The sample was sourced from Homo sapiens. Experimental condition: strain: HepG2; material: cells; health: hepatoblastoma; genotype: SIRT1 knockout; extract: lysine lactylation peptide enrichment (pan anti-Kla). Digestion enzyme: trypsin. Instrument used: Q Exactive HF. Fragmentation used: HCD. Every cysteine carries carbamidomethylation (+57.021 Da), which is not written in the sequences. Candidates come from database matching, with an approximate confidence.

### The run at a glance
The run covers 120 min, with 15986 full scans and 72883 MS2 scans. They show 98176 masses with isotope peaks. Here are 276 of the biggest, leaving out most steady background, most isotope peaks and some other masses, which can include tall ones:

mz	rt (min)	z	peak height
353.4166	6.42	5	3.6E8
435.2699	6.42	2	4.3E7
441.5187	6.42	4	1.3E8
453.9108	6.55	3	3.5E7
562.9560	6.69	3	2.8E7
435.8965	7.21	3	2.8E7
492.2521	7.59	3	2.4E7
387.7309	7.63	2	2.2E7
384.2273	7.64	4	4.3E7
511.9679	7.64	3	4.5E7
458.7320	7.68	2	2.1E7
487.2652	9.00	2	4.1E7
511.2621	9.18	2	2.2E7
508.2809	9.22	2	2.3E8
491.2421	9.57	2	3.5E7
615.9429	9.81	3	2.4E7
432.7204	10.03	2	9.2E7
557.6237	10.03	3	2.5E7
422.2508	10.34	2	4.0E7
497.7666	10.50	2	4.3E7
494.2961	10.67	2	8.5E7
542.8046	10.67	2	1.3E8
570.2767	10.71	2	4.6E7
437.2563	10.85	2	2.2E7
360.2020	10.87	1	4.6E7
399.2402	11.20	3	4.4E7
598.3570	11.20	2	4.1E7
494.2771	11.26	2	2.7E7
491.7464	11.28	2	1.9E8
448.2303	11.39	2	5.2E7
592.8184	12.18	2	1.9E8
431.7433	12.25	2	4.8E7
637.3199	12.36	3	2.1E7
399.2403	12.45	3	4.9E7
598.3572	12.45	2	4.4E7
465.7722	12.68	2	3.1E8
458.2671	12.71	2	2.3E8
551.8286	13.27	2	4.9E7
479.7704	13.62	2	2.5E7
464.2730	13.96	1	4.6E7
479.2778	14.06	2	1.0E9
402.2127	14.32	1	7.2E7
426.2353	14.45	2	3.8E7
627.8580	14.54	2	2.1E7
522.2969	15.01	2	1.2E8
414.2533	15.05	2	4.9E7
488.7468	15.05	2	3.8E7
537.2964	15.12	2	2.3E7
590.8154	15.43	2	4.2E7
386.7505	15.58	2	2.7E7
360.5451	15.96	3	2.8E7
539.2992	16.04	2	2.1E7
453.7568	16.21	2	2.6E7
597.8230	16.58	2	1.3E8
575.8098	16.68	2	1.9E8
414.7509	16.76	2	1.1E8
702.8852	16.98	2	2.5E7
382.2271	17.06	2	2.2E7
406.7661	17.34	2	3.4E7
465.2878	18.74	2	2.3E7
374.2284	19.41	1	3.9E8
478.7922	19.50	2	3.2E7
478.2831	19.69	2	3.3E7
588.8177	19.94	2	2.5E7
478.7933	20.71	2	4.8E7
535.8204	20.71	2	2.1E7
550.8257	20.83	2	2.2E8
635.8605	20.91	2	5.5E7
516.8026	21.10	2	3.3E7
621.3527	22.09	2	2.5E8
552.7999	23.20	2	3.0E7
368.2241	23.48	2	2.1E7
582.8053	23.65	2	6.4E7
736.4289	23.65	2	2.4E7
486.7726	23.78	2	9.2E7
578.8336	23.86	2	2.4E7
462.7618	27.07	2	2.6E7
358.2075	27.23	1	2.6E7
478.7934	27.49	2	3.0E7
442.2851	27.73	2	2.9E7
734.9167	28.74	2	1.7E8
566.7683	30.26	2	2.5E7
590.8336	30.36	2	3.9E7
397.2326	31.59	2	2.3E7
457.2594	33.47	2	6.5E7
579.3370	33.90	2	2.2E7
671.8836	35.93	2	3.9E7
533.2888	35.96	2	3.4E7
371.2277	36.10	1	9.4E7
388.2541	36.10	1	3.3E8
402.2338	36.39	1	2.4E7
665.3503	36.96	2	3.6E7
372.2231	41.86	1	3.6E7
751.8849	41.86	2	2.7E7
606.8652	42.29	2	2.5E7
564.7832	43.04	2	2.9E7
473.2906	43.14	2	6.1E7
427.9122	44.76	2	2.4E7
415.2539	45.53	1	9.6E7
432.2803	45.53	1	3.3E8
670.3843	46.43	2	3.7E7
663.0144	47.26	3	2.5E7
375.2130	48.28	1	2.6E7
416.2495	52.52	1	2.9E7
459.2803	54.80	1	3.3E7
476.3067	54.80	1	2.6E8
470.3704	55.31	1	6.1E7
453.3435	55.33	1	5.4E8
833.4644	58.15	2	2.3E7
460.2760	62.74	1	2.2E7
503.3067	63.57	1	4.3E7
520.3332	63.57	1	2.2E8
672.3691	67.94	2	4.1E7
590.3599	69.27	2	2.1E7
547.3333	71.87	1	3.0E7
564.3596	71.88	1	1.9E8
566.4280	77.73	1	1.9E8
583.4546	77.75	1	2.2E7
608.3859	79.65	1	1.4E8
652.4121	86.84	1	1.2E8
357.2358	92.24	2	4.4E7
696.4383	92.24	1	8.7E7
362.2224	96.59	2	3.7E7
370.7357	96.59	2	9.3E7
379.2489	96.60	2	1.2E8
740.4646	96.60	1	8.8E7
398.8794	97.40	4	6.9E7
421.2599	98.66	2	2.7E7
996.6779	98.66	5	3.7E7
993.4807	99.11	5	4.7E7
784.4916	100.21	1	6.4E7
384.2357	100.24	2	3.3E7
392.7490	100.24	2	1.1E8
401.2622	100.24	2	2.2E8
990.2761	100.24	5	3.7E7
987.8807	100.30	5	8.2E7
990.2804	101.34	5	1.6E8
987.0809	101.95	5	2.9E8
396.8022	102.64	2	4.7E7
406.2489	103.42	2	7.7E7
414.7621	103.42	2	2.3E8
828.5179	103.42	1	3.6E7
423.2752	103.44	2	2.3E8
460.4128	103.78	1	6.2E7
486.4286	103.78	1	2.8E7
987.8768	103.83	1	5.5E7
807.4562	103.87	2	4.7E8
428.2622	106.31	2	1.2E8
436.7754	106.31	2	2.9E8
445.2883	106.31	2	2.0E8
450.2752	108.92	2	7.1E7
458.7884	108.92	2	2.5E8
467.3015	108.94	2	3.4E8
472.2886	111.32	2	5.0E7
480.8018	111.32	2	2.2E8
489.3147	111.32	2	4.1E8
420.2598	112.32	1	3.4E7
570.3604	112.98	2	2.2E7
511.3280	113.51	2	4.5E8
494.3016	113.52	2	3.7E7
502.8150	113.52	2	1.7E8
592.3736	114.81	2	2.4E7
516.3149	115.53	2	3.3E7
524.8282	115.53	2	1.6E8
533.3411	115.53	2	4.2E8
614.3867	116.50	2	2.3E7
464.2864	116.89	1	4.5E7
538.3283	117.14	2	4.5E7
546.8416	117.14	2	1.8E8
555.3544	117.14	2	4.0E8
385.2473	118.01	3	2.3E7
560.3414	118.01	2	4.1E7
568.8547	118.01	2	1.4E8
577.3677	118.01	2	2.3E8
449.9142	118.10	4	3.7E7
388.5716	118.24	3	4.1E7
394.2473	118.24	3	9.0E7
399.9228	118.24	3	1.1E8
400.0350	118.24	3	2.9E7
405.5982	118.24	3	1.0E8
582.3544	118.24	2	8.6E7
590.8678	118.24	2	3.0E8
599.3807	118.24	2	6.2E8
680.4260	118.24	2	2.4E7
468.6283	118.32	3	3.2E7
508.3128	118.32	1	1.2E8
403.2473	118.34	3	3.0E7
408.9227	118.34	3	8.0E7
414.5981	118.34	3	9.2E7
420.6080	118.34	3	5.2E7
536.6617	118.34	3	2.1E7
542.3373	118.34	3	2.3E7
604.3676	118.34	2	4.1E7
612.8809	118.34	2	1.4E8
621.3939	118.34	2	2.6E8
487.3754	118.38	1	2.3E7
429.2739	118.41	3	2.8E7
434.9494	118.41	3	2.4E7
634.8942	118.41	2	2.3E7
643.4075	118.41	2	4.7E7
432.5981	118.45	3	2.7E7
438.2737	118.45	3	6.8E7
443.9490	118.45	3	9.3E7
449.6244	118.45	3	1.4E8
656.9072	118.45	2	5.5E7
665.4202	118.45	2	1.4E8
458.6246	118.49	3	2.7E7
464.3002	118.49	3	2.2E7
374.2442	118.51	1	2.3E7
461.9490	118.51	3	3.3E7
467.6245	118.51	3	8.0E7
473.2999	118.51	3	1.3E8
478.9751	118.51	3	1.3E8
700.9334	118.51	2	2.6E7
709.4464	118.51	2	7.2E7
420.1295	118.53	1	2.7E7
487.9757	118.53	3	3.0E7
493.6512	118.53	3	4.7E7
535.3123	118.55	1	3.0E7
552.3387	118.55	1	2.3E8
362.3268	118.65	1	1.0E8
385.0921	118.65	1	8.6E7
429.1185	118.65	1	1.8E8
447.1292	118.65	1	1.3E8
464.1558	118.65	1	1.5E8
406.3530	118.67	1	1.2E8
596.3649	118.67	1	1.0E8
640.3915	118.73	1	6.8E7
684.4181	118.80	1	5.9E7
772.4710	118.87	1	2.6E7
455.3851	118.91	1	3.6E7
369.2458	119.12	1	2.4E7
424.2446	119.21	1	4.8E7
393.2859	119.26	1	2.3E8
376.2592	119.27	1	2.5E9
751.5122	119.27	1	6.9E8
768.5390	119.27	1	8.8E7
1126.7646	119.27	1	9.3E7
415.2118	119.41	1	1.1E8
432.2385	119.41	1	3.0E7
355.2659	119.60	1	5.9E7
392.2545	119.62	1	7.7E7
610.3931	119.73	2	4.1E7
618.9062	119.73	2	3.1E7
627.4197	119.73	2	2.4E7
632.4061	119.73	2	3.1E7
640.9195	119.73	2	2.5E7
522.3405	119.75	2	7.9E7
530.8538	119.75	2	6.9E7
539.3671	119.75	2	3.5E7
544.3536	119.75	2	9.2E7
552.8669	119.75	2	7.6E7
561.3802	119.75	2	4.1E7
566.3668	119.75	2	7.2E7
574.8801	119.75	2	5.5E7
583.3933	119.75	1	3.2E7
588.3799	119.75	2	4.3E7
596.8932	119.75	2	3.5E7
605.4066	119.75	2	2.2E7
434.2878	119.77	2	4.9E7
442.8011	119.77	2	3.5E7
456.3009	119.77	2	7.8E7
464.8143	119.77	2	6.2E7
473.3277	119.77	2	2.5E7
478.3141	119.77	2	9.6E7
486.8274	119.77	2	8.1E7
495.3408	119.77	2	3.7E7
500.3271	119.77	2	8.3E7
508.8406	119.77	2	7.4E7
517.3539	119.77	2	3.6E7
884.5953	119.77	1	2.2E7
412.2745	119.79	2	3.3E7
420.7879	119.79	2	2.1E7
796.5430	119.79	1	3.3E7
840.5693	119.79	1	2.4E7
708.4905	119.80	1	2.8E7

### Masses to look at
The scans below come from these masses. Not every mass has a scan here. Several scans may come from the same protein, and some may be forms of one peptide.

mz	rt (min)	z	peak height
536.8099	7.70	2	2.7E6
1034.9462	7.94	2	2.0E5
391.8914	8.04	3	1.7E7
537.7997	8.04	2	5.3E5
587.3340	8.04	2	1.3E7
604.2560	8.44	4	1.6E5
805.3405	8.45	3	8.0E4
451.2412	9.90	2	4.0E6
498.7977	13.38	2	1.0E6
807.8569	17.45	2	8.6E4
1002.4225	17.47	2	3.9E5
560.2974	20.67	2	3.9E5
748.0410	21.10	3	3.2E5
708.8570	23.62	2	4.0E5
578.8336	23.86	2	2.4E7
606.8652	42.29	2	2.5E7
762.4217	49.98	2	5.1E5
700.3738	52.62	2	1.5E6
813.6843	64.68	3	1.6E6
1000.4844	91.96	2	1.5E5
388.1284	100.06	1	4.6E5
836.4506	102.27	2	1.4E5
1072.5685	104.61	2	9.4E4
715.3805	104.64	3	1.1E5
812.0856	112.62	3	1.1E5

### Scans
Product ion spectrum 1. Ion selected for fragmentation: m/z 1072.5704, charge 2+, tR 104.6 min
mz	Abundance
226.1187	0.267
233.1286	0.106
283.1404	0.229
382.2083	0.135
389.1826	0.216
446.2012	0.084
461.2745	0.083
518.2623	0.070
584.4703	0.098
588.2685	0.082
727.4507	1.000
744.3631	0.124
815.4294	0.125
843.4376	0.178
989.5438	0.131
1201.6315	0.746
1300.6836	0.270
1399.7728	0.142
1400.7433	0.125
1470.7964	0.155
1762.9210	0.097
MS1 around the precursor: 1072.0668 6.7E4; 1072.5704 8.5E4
What each peak is:
y6: 727.4507
y8 +FD: 989.5438
y10 +PD: 1201.6315
y11 +V: 1300.6836
y12 +V: 1399.7728
y13 +A: 1470.7964
b4: 382.2083
b7 +YQA: 744.3631
b8 +V: 843.4376
internal-PQ: 226.1187
internal-GPQ: 283.1404
internal-PQY: 389.1826
internal-GPQY: 446.2012
Possible peptides:
1. VGPQYQAVVPDFDPAK[Lactyl]LAR as its M+1 isotope [0.40]

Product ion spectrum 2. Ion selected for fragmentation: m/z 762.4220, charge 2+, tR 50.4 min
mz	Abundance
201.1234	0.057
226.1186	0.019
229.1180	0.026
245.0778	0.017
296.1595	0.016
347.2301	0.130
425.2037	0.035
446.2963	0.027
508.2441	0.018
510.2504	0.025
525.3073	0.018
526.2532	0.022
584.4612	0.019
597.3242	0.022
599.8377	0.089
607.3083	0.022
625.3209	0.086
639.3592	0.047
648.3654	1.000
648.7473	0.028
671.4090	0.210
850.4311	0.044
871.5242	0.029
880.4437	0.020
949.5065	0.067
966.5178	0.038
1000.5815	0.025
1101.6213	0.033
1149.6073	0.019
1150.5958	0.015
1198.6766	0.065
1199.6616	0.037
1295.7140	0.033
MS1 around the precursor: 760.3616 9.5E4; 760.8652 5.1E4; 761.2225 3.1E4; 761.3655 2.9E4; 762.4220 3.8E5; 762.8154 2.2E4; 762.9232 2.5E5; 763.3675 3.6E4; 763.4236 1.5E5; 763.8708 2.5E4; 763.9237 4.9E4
What each peak is:
y2 +K[Lactyl]K: 347.2301
y3 +V: 446.2963
y5 +PQ: 671.4090
y7 +TV: 871.5242
y8 +E: 1000.5815
y9 +T: 1101.6213
y10 +P: 1198.6766
y10(2+): 599.8377
y11 +P: 1295.7140
y11(2+): 648.3654
b2 +EV: 229.1180
y11-18(2+): 639.3592
a2: 201.1234
internal-PQ: 226.1186
internal-PPT: 296.1595
internal-PPTE: 425.2037
internal-PQVK[Lactyl]: 525.3073
internal-PPTET: 526.2532
internal-PPTETV: 625.3209
Possible peptides:
1. EVPPTETVPQVK[Lactyl]K [0.60]
2. EVPPTETVPQVKK[Lactyl] [0.15]

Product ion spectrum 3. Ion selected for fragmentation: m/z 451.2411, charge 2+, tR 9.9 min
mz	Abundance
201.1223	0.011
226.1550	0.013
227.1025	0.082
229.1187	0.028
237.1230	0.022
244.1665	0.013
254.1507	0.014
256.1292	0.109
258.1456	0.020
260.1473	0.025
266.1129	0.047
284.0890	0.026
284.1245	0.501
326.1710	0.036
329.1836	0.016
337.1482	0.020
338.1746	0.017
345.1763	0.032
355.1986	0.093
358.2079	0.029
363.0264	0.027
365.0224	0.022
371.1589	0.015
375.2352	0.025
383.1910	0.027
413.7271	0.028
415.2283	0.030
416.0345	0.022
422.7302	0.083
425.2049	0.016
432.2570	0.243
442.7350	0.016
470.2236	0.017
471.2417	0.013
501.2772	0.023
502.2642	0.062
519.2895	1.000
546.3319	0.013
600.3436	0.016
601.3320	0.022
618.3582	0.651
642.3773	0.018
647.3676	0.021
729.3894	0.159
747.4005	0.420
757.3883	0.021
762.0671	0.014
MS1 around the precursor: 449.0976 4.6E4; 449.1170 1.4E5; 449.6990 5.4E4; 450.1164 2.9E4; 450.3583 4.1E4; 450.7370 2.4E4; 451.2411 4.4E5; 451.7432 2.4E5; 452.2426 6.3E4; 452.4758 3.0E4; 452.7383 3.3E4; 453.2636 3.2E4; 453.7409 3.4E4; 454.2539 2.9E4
What each peak is:
y2 +K[Lactyl]R: 375.2352
y3 +G: 432.2570
y4 +S: 519.2895
y4(2+): 260.1473
y5 +V: 618.3582
y6 +E: 747.4005
y7(2+) +P: 422.7302
b3 +GPE: 284.1245
b4 +V: 383.1910
b5 +S: 470.2236
y2-17: 358.2079
y3-17: 415.2283
y4-18: 501.2772
y4-17: 502.2642
y5-18: 600.3436
y5-17: 601.3320
y6-18: 729.3894
y7-18(2+): 413.7271
b3-18: 266.1129
a3: 256.1292
a4: 355.1986
internal-EV-28: 201.1223
internal-PE: 227.1025
internal-EV: 229.1187
internal-GK[Lactyl]: 258.1456
internal-PEV: 326.1710
internal-SGK[Lactyl]: 345.1763
Possible peptides:
1. GPEVSGK[Lactyl]R [0.75]

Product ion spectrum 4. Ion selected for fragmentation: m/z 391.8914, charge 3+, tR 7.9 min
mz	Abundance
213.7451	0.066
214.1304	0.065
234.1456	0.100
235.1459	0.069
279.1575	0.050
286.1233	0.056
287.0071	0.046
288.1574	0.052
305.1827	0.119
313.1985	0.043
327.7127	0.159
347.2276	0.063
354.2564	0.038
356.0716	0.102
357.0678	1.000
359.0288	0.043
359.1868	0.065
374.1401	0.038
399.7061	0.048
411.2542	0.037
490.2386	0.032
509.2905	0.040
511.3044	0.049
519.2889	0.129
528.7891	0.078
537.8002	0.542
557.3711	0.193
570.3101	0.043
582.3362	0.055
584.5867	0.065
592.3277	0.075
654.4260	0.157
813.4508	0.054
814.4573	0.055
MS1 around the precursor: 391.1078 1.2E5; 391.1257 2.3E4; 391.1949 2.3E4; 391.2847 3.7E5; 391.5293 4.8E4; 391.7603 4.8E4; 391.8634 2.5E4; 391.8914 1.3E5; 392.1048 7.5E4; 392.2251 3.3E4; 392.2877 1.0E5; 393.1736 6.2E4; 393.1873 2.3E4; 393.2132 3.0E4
What each peak is:
y2 +SK: 234.1456
y3 +A: 305.1827
y5 +SK[Lactyl]: 592.3277
y9(2+): 509.2905
y10(2+) +G: 537.8002
b3 +VGR: 313.1985
b5 +PT: 511.3044
b6 +A: 582.3362
y3-17: 288.1574
y10-18(2+): 528.7891
Possible peptides:
1. VGRPTASK[Lactyl]ASK [0.75]

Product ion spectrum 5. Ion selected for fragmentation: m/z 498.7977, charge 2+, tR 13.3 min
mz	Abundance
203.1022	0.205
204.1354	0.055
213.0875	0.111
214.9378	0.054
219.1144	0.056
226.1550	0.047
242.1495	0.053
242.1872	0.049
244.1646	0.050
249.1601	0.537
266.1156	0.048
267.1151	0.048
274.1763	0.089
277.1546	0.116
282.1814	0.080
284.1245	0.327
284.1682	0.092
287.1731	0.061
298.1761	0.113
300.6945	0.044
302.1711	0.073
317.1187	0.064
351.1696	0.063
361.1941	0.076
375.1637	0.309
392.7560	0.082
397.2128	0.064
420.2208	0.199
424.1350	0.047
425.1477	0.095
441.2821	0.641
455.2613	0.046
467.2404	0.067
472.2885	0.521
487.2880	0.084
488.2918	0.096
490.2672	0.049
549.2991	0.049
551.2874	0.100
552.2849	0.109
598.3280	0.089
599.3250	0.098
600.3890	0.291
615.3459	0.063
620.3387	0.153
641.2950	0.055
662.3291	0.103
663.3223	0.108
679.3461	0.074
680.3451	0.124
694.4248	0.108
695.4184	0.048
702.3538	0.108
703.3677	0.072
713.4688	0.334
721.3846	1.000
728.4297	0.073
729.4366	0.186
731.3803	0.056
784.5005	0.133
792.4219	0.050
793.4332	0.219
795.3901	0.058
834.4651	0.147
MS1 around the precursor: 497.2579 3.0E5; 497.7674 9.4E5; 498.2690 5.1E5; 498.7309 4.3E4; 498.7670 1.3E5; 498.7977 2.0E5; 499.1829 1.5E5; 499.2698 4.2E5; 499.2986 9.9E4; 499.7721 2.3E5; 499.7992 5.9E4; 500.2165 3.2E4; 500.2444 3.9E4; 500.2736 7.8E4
What each peak is:
y3 +PK[Lactyl]R: 472.2885
y4 +K: 600.3890
y4(2+): 300.6945
y5 +L: 713.4688
y6 +A: 784.5005
y6(2+): 392.7560
y7(2+) +P: 441.2821
b2 +DP: 213.0875
b3 +A: 284.1245
b4 +L: 397.2128
y3-17: 455.2613
b3-18: 266.1156
internal-PAL: 282.1814
Possible peptides:
1. DPALKPK[Lactyl]R [0.90]

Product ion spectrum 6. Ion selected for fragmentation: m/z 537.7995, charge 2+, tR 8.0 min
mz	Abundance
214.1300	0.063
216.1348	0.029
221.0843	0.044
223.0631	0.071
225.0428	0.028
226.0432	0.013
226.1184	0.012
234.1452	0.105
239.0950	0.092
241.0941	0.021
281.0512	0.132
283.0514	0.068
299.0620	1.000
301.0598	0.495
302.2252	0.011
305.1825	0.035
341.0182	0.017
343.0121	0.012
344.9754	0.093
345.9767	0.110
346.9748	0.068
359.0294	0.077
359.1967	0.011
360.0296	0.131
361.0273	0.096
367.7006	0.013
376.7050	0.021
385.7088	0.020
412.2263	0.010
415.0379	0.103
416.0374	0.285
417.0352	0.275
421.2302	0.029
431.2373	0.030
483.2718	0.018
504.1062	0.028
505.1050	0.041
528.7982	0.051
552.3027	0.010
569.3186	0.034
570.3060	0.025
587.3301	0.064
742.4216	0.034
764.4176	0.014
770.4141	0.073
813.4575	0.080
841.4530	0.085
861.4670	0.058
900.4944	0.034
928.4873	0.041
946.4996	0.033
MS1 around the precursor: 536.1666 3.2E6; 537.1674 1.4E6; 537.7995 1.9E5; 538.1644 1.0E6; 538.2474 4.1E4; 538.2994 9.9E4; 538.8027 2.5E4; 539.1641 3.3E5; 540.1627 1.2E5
What each peak is:
y2 +SK: 234.1452
y3 +A: 305.1825
y7: 764.4176
y8 +P: 861.4670
y8(2+): 431.2373
b2 +GR: 214.1300
b4 +PT: 412.2263
b5 +A: 483.2718
b6 +S: 570.3060
b7 +K[Lactyl]: 770.4141
b7(2+): 385.7088
b8 +A: 841.4530
b8(2+): 421.2302
b9 +S: 928.4873
y2-18: 216.1348
b7-18(2+): 376.7050
a7: 742.4216
a8: 813.4575
a9: 900.4944
precursor-18(2+): 528.7982
Possible peptides:
1. GRPTASK[Lactyl]ASK [0.90]

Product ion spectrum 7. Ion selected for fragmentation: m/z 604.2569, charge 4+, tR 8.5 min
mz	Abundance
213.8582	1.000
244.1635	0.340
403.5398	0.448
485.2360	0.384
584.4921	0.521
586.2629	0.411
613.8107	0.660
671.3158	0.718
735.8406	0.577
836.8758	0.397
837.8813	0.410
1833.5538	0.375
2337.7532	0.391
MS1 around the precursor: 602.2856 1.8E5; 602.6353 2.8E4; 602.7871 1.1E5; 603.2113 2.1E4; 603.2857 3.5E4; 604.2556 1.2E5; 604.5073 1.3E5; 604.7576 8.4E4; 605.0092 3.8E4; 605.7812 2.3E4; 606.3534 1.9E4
What each peak is:
y7(2+): 485.2360
y9(2+) +EK: 613.8107
y10(2+) +D: 671.3158
y11(2+) +E: 735.8406
y13(2+) +DS: 836.8758
Possible peptides:
1. DDSHSAEDSEDEKEDHK[Lactyl]NVR [0.25]
2. DDSHSAEDSEDEK[Lactyl]EDHKNVR [0.10]

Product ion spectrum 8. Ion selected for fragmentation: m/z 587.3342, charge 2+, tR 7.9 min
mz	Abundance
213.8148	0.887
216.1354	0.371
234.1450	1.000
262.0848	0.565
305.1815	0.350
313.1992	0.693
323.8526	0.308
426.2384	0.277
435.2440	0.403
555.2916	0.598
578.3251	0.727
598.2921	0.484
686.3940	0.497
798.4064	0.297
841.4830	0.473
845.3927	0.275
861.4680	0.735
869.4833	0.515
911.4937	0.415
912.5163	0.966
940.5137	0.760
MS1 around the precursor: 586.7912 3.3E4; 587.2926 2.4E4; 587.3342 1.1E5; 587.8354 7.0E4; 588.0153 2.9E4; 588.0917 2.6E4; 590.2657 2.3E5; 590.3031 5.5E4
What each peak is:
y2 +SK: 234.1450
y3 +A: 305.1815
y8: 861.4680
b3 +VGR: 313.1992
b8: 869.4833
b8(2+): 435.2440
b9 +A: 940.5137
y2-18: 216.1354
b8-18(2+): 426.2384
a8: 841.4830
precursor-18(2+): 578.3251
Possible peptides:
1. VGRPTASK[Lactyl]ASK [0.40]

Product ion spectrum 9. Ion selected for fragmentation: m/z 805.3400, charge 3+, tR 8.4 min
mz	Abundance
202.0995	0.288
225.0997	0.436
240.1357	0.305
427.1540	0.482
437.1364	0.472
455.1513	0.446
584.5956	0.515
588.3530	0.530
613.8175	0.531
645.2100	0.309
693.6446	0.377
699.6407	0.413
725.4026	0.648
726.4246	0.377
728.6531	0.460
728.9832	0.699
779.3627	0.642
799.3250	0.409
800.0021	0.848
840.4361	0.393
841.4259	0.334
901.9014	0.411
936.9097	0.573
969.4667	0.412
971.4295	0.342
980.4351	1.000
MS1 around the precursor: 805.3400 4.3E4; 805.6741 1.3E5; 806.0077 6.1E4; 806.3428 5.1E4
What each peak is:
y4: 588.3530
y5 +H: 725.4026
y6 +D: 840.4361
y7 +E: 969.4667
y9(2+) +EK: 613.8175
y12(2+) +SED: 779.3627
y15(2+) +AED: 936.9097
y16(2+) +S: 980.4351
y17(3+) +H: 699.6407
y18(3+) +S: 728.6531
b4: 455.1513
y16-18(2+): 971.4295
b4-18: 437.1364
precursor-18(3+): 799.3250
internal-SH: 225.0997
y18(3+)+i: 728.9832
Possible peptides:
1. DDSHSAEDSEDEKEDHK[Lactyl]NVR [0.40]

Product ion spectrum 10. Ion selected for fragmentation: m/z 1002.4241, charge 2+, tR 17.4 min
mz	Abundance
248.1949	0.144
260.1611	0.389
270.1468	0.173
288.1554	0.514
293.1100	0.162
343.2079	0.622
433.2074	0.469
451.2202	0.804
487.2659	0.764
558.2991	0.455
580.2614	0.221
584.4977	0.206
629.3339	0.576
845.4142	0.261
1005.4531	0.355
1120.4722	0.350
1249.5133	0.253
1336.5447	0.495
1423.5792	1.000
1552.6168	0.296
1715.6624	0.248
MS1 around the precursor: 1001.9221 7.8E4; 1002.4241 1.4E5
What each peak is:
y3 +PAR: 343.2079
y5 +GS: 487.2659
y6 +A: 558.2991
y7 +A: 629.3339
y9 +SE: 845.4142
y10 +C: 1005.4531
y11 +D: 1120.4722
y12 +E: 1249.5133
y13 +S: 1336.5447
y14 +S: 1423.5792
y15 +E: 1552.6168
y16 +Y: 1715.6624
b2 +K[Lactyl]S: 288.1554
b3 +Y: 451.2202
b4 +E: 580.2614
b2-18: 270.1468
b3-18: 433.2074
a2: 260.1611
Possible peptides:
1. K[Lactyl]SYESSEDCSEAAGSPAR as its M+1 isotope [0.90]

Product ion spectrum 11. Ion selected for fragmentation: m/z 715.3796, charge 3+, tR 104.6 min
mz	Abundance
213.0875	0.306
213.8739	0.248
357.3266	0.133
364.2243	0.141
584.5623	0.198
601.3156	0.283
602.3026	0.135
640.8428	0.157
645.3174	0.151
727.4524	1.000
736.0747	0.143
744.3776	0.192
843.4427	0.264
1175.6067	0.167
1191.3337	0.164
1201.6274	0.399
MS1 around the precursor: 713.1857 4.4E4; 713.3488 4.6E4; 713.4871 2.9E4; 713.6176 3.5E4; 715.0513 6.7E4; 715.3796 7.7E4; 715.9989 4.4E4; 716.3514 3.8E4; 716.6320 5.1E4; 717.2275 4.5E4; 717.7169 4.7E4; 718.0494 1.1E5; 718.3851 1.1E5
What each peak is:
y6: 727.4524
y6(2+): 364.2243
y10: 1201.6274
y10(2+): 601.3156
b7: 744.3776
b8 +V: 843.4427
internal-PD: 213.0875
Possible peptides:
1. VGPQYQAVVPDFDPAK[Lactyl]LAR as its M+1 isotope [0.40]

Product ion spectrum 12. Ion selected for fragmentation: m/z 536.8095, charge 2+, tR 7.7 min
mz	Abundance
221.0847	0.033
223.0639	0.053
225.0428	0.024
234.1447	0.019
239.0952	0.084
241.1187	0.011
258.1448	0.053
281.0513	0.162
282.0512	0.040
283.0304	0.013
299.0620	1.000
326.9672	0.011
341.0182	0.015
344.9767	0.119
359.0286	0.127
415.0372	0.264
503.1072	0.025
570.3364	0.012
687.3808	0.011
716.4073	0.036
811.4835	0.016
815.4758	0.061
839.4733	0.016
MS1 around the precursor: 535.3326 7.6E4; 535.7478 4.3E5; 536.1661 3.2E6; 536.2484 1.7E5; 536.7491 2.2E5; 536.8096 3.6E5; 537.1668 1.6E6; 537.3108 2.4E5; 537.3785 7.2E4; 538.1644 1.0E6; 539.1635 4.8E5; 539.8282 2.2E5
What each peak is:
y2 +SK: 234.1447
y7: 716.4073
y8 +V: 815.4758
b2 +GK[Lactyl]: 258.1448
b5 +VGR: 570.3364
b8 +PTA: 839.4733
b2-17: 241.1187
a8: 811.4835
Possible peptides:
1. GK[Lactyl]VGRPTASK [0.35]

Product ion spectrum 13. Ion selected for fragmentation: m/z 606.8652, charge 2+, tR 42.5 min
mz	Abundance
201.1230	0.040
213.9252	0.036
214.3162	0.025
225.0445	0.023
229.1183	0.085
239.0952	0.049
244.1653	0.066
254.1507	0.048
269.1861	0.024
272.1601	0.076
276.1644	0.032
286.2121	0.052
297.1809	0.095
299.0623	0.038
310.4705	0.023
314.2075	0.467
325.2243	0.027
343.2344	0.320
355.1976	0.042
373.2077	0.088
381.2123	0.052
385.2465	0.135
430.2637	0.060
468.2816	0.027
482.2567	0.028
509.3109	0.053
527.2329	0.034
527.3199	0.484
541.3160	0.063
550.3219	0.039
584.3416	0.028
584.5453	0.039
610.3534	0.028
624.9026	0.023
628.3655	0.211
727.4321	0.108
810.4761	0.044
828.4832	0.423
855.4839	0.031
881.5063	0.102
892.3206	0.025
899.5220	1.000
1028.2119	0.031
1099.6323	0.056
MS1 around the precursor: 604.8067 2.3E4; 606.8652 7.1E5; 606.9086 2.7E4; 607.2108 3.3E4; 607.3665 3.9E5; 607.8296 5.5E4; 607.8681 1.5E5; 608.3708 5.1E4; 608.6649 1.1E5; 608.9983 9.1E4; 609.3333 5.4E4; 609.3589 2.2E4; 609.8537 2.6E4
What each peak is:
y3 +PVK: 343.2344
y4 +S: 430.2637
y5 +P: 527.3199
y6 +T: 628.3655
y7 +V: 727.4321
y8 +T: 828.4832
y9 +A: 899.5220
y10 +K[Lactyl]: 1099.6323
y10(2+): 550.3219
b2 +LK[Lactyl]: 314.2075
b3 +A: 385.2465
y3-18: 325.2243
y5-18: 509.3109
y6-18: 610.3534
y8-18: 810.4761
y9-18: 881.5063
y10-18(2+): 541.3160
b2-17: 297.1809
b4-18: 468.2816
a2: 286.2121
internal-TV: 201.1230
internal-K[Lactyl]A-28: 244.1653
internal-K[Lactyl]A: 272.1601
internal-K[Lactyl]AT-18: 355.1976
internal-K[Lactyl]AT: 373.2077
internal-PSPV: 381.2123
Possible peptides:
1. LK[Lactyl]ATVTPSPVK [0.75]

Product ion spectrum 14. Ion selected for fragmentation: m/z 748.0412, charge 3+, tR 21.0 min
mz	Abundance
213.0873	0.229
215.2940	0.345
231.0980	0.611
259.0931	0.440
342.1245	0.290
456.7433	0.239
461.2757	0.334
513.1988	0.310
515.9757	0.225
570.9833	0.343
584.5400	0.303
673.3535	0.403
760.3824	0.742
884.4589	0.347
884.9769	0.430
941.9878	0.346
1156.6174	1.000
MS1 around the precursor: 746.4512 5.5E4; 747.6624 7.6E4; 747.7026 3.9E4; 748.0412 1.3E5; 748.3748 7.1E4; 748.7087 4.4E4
What each peak is:
y4: 461.2757
y6 +PD: 673.3535
y7 +S: 760.3824
y10 +PVK[Lactyl]: 1156.6174
y16(2+): 884.4589
b2 +EE: 259.0931
b3-18: 342.1245
b5-18: 513.1988
a2: 231.0980
internal-PD: 213.0873
Possible peptides:
1. EETNGPSNQKPVK[Lactyl]SPDNSIK as its M+1 isotope [0.40]

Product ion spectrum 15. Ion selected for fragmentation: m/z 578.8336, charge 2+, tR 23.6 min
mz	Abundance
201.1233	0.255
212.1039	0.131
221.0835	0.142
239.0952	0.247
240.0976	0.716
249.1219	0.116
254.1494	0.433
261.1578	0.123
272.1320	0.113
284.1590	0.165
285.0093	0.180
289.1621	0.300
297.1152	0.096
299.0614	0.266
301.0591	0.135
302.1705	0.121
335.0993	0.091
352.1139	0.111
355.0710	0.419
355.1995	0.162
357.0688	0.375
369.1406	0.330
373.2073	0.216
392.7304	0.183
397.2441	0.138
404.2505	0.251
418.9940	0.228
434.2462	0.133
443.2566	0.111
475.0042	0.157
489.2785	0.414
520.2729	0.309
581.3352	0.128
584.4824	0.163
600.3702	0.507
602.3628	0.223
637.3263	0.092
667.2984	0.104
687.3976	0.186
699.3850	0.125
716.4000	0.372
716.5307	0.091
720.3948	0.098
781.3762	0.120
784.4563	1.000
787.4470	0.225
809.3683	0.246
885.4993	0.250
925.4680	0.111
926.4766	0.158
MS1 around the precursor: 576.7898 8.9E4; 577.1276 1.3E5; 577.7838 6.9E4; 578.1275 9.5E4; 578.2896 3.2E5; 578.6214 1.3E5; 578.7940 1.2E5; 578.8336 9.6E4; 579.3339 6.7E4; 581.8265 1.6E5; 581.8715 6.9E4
What each peak is:
y3 +K[Lactyl]GK: 404.2505
y5 +PV: 600.3702
y6 +S: 687.3976
y7 +P: 784.4563
y7(2+): 392.7304
y8 +T: 885.4993
y8(2+): 443.2566
b4: 373.2073
y8-18(2+): 434.2462
b3-18: 254.1494
b4-18: 355.1995
internal-SPV: 284.1590
internal-TVT: 302.1705
internal-PVK[Lactyl]: 397.2441
Possible peptides:
1. ATVTPSPVK[Lactyl]GK [0.65]
2. ATVTPSPVKGK[Lactyl] [0.10]

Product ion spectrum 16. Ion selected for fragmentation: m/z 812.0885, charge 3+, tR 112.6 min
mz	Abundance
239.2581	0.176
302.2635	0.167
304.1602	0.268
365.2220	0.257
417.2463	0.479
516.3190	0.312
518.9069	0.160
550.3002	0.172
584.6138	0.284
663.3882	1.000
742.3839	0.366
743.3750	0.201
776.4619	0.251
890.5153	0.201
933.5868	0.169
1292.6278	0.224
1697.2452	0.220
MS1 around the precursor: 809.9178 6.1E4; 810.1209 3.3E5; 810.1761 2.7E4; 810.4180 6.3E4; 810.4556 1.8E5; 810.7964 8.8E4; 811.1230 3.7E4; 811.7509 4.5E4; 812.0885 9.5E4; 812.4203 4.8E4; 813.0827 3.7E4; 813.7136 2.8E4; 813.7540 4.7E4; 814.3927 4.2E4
What each peak is:
y2 +ER: 304.1602
y3 +I: 417.2463
y4 +V: 516.3190
y5 +F: 663.3882
y6 +I: 776.4619
y7 +N: 890.5153
y11: 1292.6278
b6: 550.3002
internal-PPAV: 365.2220
Possible peptides:
1. ANPPAVTFELTGETDNIFVIER as its M+1 isotope [0.90]

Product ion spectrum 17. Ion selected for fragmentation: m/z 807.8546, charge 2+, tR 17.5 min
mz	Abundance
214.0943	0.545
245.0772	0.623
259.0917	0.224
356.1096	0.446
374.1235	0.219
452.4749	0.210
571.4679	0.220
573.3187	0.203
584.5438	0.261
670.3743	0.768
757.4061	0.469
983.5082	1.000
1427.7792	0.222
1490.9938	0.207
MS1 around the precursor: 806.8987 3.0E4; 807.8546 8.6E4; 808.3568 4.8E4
What each peak is:
y4: 573.3187
y5 +P: 670.3743
y6 +S: 757.4061
y8 +PE: 983.5082
b2 +EE: 259.0917
b3 +D: 374.1235
b3-18: 356.1096
internal-ED: 245.0772
Possible peptides:
1. EEDEEPESPPEK[Lactyl]K [0.60]
2. EEDEEPESPPEKK[Lactyl] [0.10]

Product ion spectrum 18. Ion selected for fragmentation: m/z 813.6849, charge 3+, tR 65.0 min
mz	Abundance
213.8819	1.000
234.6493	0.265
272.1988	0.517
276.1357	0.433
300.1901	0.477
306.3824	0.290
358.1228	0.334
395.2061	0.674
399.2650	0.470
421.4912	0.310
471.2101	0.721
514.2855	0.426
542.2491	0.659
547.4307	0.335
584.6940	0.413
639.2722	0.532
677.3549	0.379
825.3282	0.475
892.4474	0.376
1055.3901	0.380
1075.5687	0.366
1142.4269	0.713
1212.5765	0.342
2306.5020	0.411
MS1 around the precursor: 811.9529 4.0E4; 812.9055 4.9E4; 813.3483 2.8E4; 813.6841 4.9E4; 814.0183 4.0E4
What each peak is:
y3 +YGR: 395.2061
y5 +ED: 639.2722
y7 +AD: 825.3282
y9 +DD: 1055.3901
y10 +S: 1142.4269
b2 +K[Lactyl]V: 300.1901
b3 +V: 399.2650
b4 +D: 514.2855
b5 +Y: 677.3549
b7 +SQ: 892.4474
a2: 272.1988
internal-QF: 276.1357
Possible peptides:
1. K[Lactyl]VVDYSQFQESDDADEDYGR as its M+1 isotope [0.90]

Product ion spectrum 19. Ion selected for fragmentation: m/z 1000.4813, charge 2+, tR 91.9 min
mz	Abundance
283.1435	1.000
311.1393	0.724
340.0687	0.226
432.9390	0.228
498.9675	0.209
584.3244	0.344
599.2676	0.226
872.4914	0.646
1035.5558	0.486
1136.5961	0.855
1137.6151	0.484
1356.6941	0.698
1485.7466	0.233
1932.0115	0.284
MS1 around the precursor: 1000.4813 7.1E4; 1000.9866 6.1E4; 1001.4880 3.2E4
What each peak is:
y7: 872.4914
y8 +Y: 1035.5558
y9 +T: 1136.5961
y11 +GY: 1356.6941
y12 +E: 1485.7466
b2 +YF: 311.1393
a2: 283.1435
Possible peptides:
1. YFFGEGYTYGAQLQK[Lactyl]R [0.35]

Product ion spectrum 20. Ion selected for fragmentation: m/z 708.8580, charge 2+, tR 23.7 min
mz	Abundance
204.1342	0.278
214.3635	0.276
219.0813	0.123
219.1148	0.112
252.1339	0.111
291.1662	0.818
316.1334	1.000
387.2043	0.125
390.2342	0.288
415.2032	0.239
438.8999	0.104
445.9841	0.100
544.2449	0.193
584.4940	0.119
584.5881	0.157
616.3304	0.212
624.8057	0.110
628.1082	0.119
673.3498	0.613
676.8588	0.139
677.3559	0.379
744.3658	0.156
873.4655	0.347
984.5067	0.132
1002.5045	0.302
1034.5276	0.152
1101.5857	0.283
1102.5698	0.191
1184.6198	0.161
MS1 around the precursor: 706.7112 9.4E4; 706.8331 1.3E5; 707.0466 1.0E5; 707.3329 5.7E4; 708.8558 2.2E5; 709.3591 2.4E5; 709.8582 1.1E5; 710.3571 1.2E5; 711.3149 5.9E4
What each peak is:
y2 +GK: 204.1342
y3 +S: 291.1662
y4 +V: 390.2342
y6 +PE: 616.3304
y7 +G: 673.3498
y8 +K[Lactyl]: 873.4655
y9 +E: 1002.5045
y10 +V: 1101.5857
y11(2+) +M[Oxidation]: 624.8057
b3 +PAM[Oxidation]: 316.1334
b4 +V: 415.2032
b5 +E: 544.2449
b6 +K[Lactyl]: 744.3658
y9-18: 984.5067
y11-64: 1184.6198
b3-64: 252.1339
a4: 387.2043
precursor-64(2+): 676.8588
internal-AM[Oxidation]: 219.0813
Possible peptides:
1. PAM[Oxidation]VEK[Lactyl]GPEVSGK [0.75]

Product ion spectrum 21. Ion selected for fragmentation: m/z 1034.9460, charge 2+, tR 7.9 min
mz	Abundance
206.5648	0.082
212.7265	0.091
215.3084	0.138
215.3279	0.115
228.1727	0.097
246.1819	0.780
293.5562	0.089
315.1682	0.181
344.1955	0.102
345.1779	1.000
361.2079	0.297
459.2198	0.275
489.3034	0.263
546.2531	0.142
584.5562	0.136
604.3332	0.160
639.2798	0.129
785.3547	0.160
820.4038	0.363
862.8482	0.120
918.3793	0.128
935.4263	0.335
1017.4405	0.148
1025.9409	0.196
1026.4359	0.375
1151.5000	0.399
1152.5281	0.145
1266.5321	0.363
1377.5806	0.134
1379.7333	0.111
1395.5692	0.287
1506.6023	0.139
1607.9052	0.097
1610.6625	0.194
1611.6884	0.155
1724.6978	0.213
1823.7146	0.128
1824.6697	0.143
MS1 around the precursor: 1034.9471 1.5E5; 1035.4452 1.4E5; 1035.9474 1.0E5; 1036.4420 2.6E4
What each peak is:
y2 +VK: 246.1819
y3 +D: 361.2079
y4 +K: 489.3034
y5 +D: 604.3332
y7 +SE: 820.4038
y8 +D: 935.4263
y10 +SE: 1151.5000
y11 +D: 1266.5321
y12 +E: 1395.5692
y14 +SQ: 1610.6625
y15 +N: 1724.6978
y15(2+): 862.8482
b3 +SGK[Lactyl]: 345.1779
b4 +N: 459.2198
b5 +S: 546.2531
b8 +QED: 918.3793
b16: 1823.7146
y2-18: 228.1727
y12-18: 1377.5806
y13-17: 1506.6023
b7-18: 785.3547
precursor-18(2+): 1025.9409
precursor-17(2+): 1026.4359
internal-K[Lactyl]N: 315.1682
Possible peptides:
1. SGK[Lactyl]NSQEDSEDSEDKDVK [0.75]

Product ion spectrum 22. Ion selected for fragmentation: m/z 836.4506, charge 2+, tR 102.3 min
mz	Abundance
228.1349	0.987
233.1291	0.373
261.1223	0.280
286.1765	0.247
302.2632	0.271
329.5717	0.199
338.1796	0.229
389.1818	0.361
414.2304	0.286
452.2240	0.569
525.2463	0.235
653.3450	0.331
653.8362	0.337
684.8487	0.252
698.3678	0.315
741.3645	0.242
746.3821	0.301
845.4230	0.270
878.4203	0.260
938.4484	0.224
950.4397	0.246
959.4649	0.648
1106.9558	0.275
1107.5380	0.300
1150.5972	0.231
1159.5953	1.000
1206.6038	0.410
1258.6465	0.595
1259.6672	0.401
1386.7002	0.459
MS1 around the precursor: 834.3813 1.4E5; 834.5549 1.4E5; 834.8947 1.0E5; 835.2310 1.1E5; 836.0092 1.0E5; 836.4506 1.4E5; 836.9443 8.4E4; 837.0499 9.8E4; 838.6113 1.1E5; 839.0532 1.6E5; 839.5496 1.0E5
What each peak is:
y2 +YR: 338.1796
y3 +N: 452.2240
y5 +FV: 698.3678
y6 +F: 845.4230
y7 +N: 959.4649
y8 +K[Lactyl]: 1159.5953
y9 +V: 1258.6465
y10 +Q: 1386.7002
b3 +SVV: 286.1765
b4 +Q: 414.2304
Possible peptides:
1. SVVQVK[Lactyl]NFFVNYR [0.75]

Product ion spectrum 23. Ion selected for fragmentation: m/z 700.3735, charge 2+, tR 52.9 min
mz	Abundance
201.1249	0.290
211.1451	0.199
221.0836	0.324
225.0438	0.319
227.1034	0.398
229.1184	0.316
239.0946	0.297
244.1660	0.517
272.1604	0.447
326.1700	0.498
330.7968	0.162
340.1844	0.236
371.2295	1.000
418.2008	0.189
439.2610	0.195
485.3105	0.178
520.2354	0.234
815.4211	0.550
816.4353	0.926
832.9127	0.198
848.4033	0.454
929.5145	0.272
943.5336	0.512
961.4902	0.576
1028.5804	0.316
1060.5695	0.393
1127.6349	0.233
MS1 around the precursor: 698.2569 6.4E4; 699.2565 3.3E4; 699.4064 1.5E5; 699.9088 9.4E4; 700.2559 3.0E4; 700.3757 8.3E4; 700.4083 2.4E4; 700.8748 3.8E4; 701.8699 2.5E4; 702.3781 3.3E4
What each peak is:
y4: 520.2354
y6 +QK[Lactyl]: 848.4033
y7 +I: 961.4902
y8 +V: 1060.5695
b2 +LP: 211.1451
b3 +E: 340.1844
b4 +V: 439.2610
internal-PEV: 326.1700
Possible peptides:
1. LPEVIQK[Lactyl]CNAR [0.70]

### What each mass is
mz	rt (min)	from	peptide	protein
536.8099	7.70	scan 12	GK[Lactyl]VGRPTASK (only a guess)	NUCKS1, if the peptide is right
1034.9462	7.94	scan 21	SGK[Lactyl]NSQEDSEDSEDKDVK (uncertain)	NUCKS1, if the peptide is right
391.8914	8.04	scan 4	VGRPTASK[Lactyl]ASK (uncertain)	NUCKS1, if the peptide is right
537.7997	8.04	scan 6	GRPTASK[Lactyl]ASK	NUCKS1
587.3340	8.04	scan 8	VGRPTASK[Lactyl]ASK (only a guess)	NUCKS1, if the peptide is right
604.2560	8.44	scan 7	DDSHSAEDSEDEKEDHK[Lactyl]NVR (only a guess)	NUCKS1, if the peptide is right
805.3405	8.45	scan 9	DDSHSAEDSEDEKEDHK[Lactyl]NVR (only a guess)	NUCKS1, if the peptide is right
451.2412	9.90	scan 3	GPEVSGK[Lactyl]R (uncertain)	RCOR1, if the peptide is right
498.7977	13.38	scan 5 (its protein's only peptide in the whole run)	DPALKPK[Lactyl]R	ALKBH5 (rests on one peptide)
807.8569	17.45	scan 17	EEDEEPESPPEK[Lactyl]K (uncertain)	NUCKS1, if the peptide is right
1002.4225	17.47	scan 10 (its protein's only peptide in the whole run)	K[Lactyl]SYESSEDCSEAAGSPAR as its M+1 isotope	ALKBH5 (rests on one peptide)
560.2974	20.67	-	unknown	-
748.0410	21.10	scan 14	EETNGPSNQKPVK[Lactyl]SPDNSIK as its M+1 isotope (only a guess)	RCOR1, if the peptide is right
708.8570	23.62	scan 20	PAM[Oxidation]VEK[Lactyl]GPEVSGK (uncertain)	RCOR1, if the peptide is right
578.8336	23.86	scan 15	ATVTPSPVK[Lactyl]GK (uncertain)	NUCKS1, if the peptide is right
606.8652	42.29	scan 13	LK[Lactyl]ATVTPSPVK (uncertain)	NUCKS1, if the peptide is right
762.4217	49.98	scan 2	EVPPTETVPQVK[Lactyl]K (uncertain)	RCOR1, if the peptide is right
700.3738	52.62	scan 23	LPEVIQK[Lactyl]CNAR (uncertain)	RCOR1, if the peptide is right
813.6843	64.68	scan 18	K[Lactyl]VVDYSQFQESDDADEDYGR as its M+1 isotope	NUCKS1
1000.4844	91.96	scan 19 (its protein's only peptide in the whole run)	YFFGEGYTYGAQLQK[Lactyl]R (only a guess)	ALKBH5, if the peptide is right (rests on one peptide)
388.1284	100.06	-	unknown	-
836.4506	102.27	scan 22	SVVQVK[Lactyl]NFFVNYR (uncertain)	RCOR1, if the peptide is right
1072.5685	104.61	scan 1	VGPQYQAVVPDFDPAK[Lactyl]LAR as its M+1 isotope (only a guess)	RCOR1, if the peptide is right
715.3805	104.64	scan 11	VGPQYQAVVPDFDPAK[Lactyl]LAR as its M+1 isotope (only a guess)	RCOR1, if the peptide is right
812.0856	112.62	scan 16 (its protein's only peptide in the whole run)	ANPPAVTFELTGETDNIFVIER as its M+1 isotope	CDH17 (rests on one peptide)

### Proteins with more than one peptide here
- Scans 5 and 10: 2 peptides of RNA demethylase ALKBH5 (ALKBH5, Q6P6C2). These scans cover residues 317-324 and 370-387 of its 394 residues. Scan 19 may belong here too.
- Scans 6 and 18: 2 peptides of Nuclear ubiquitous casein and cyclin-dependent kinase substrate 1 (NUCKS1, Q9H1E3). These scans cover residues 9-28 and 190-199 of its 243 residues. Scans 4, 7, 8, 9, 12, 13, 15, 17 and 21 may belong here too.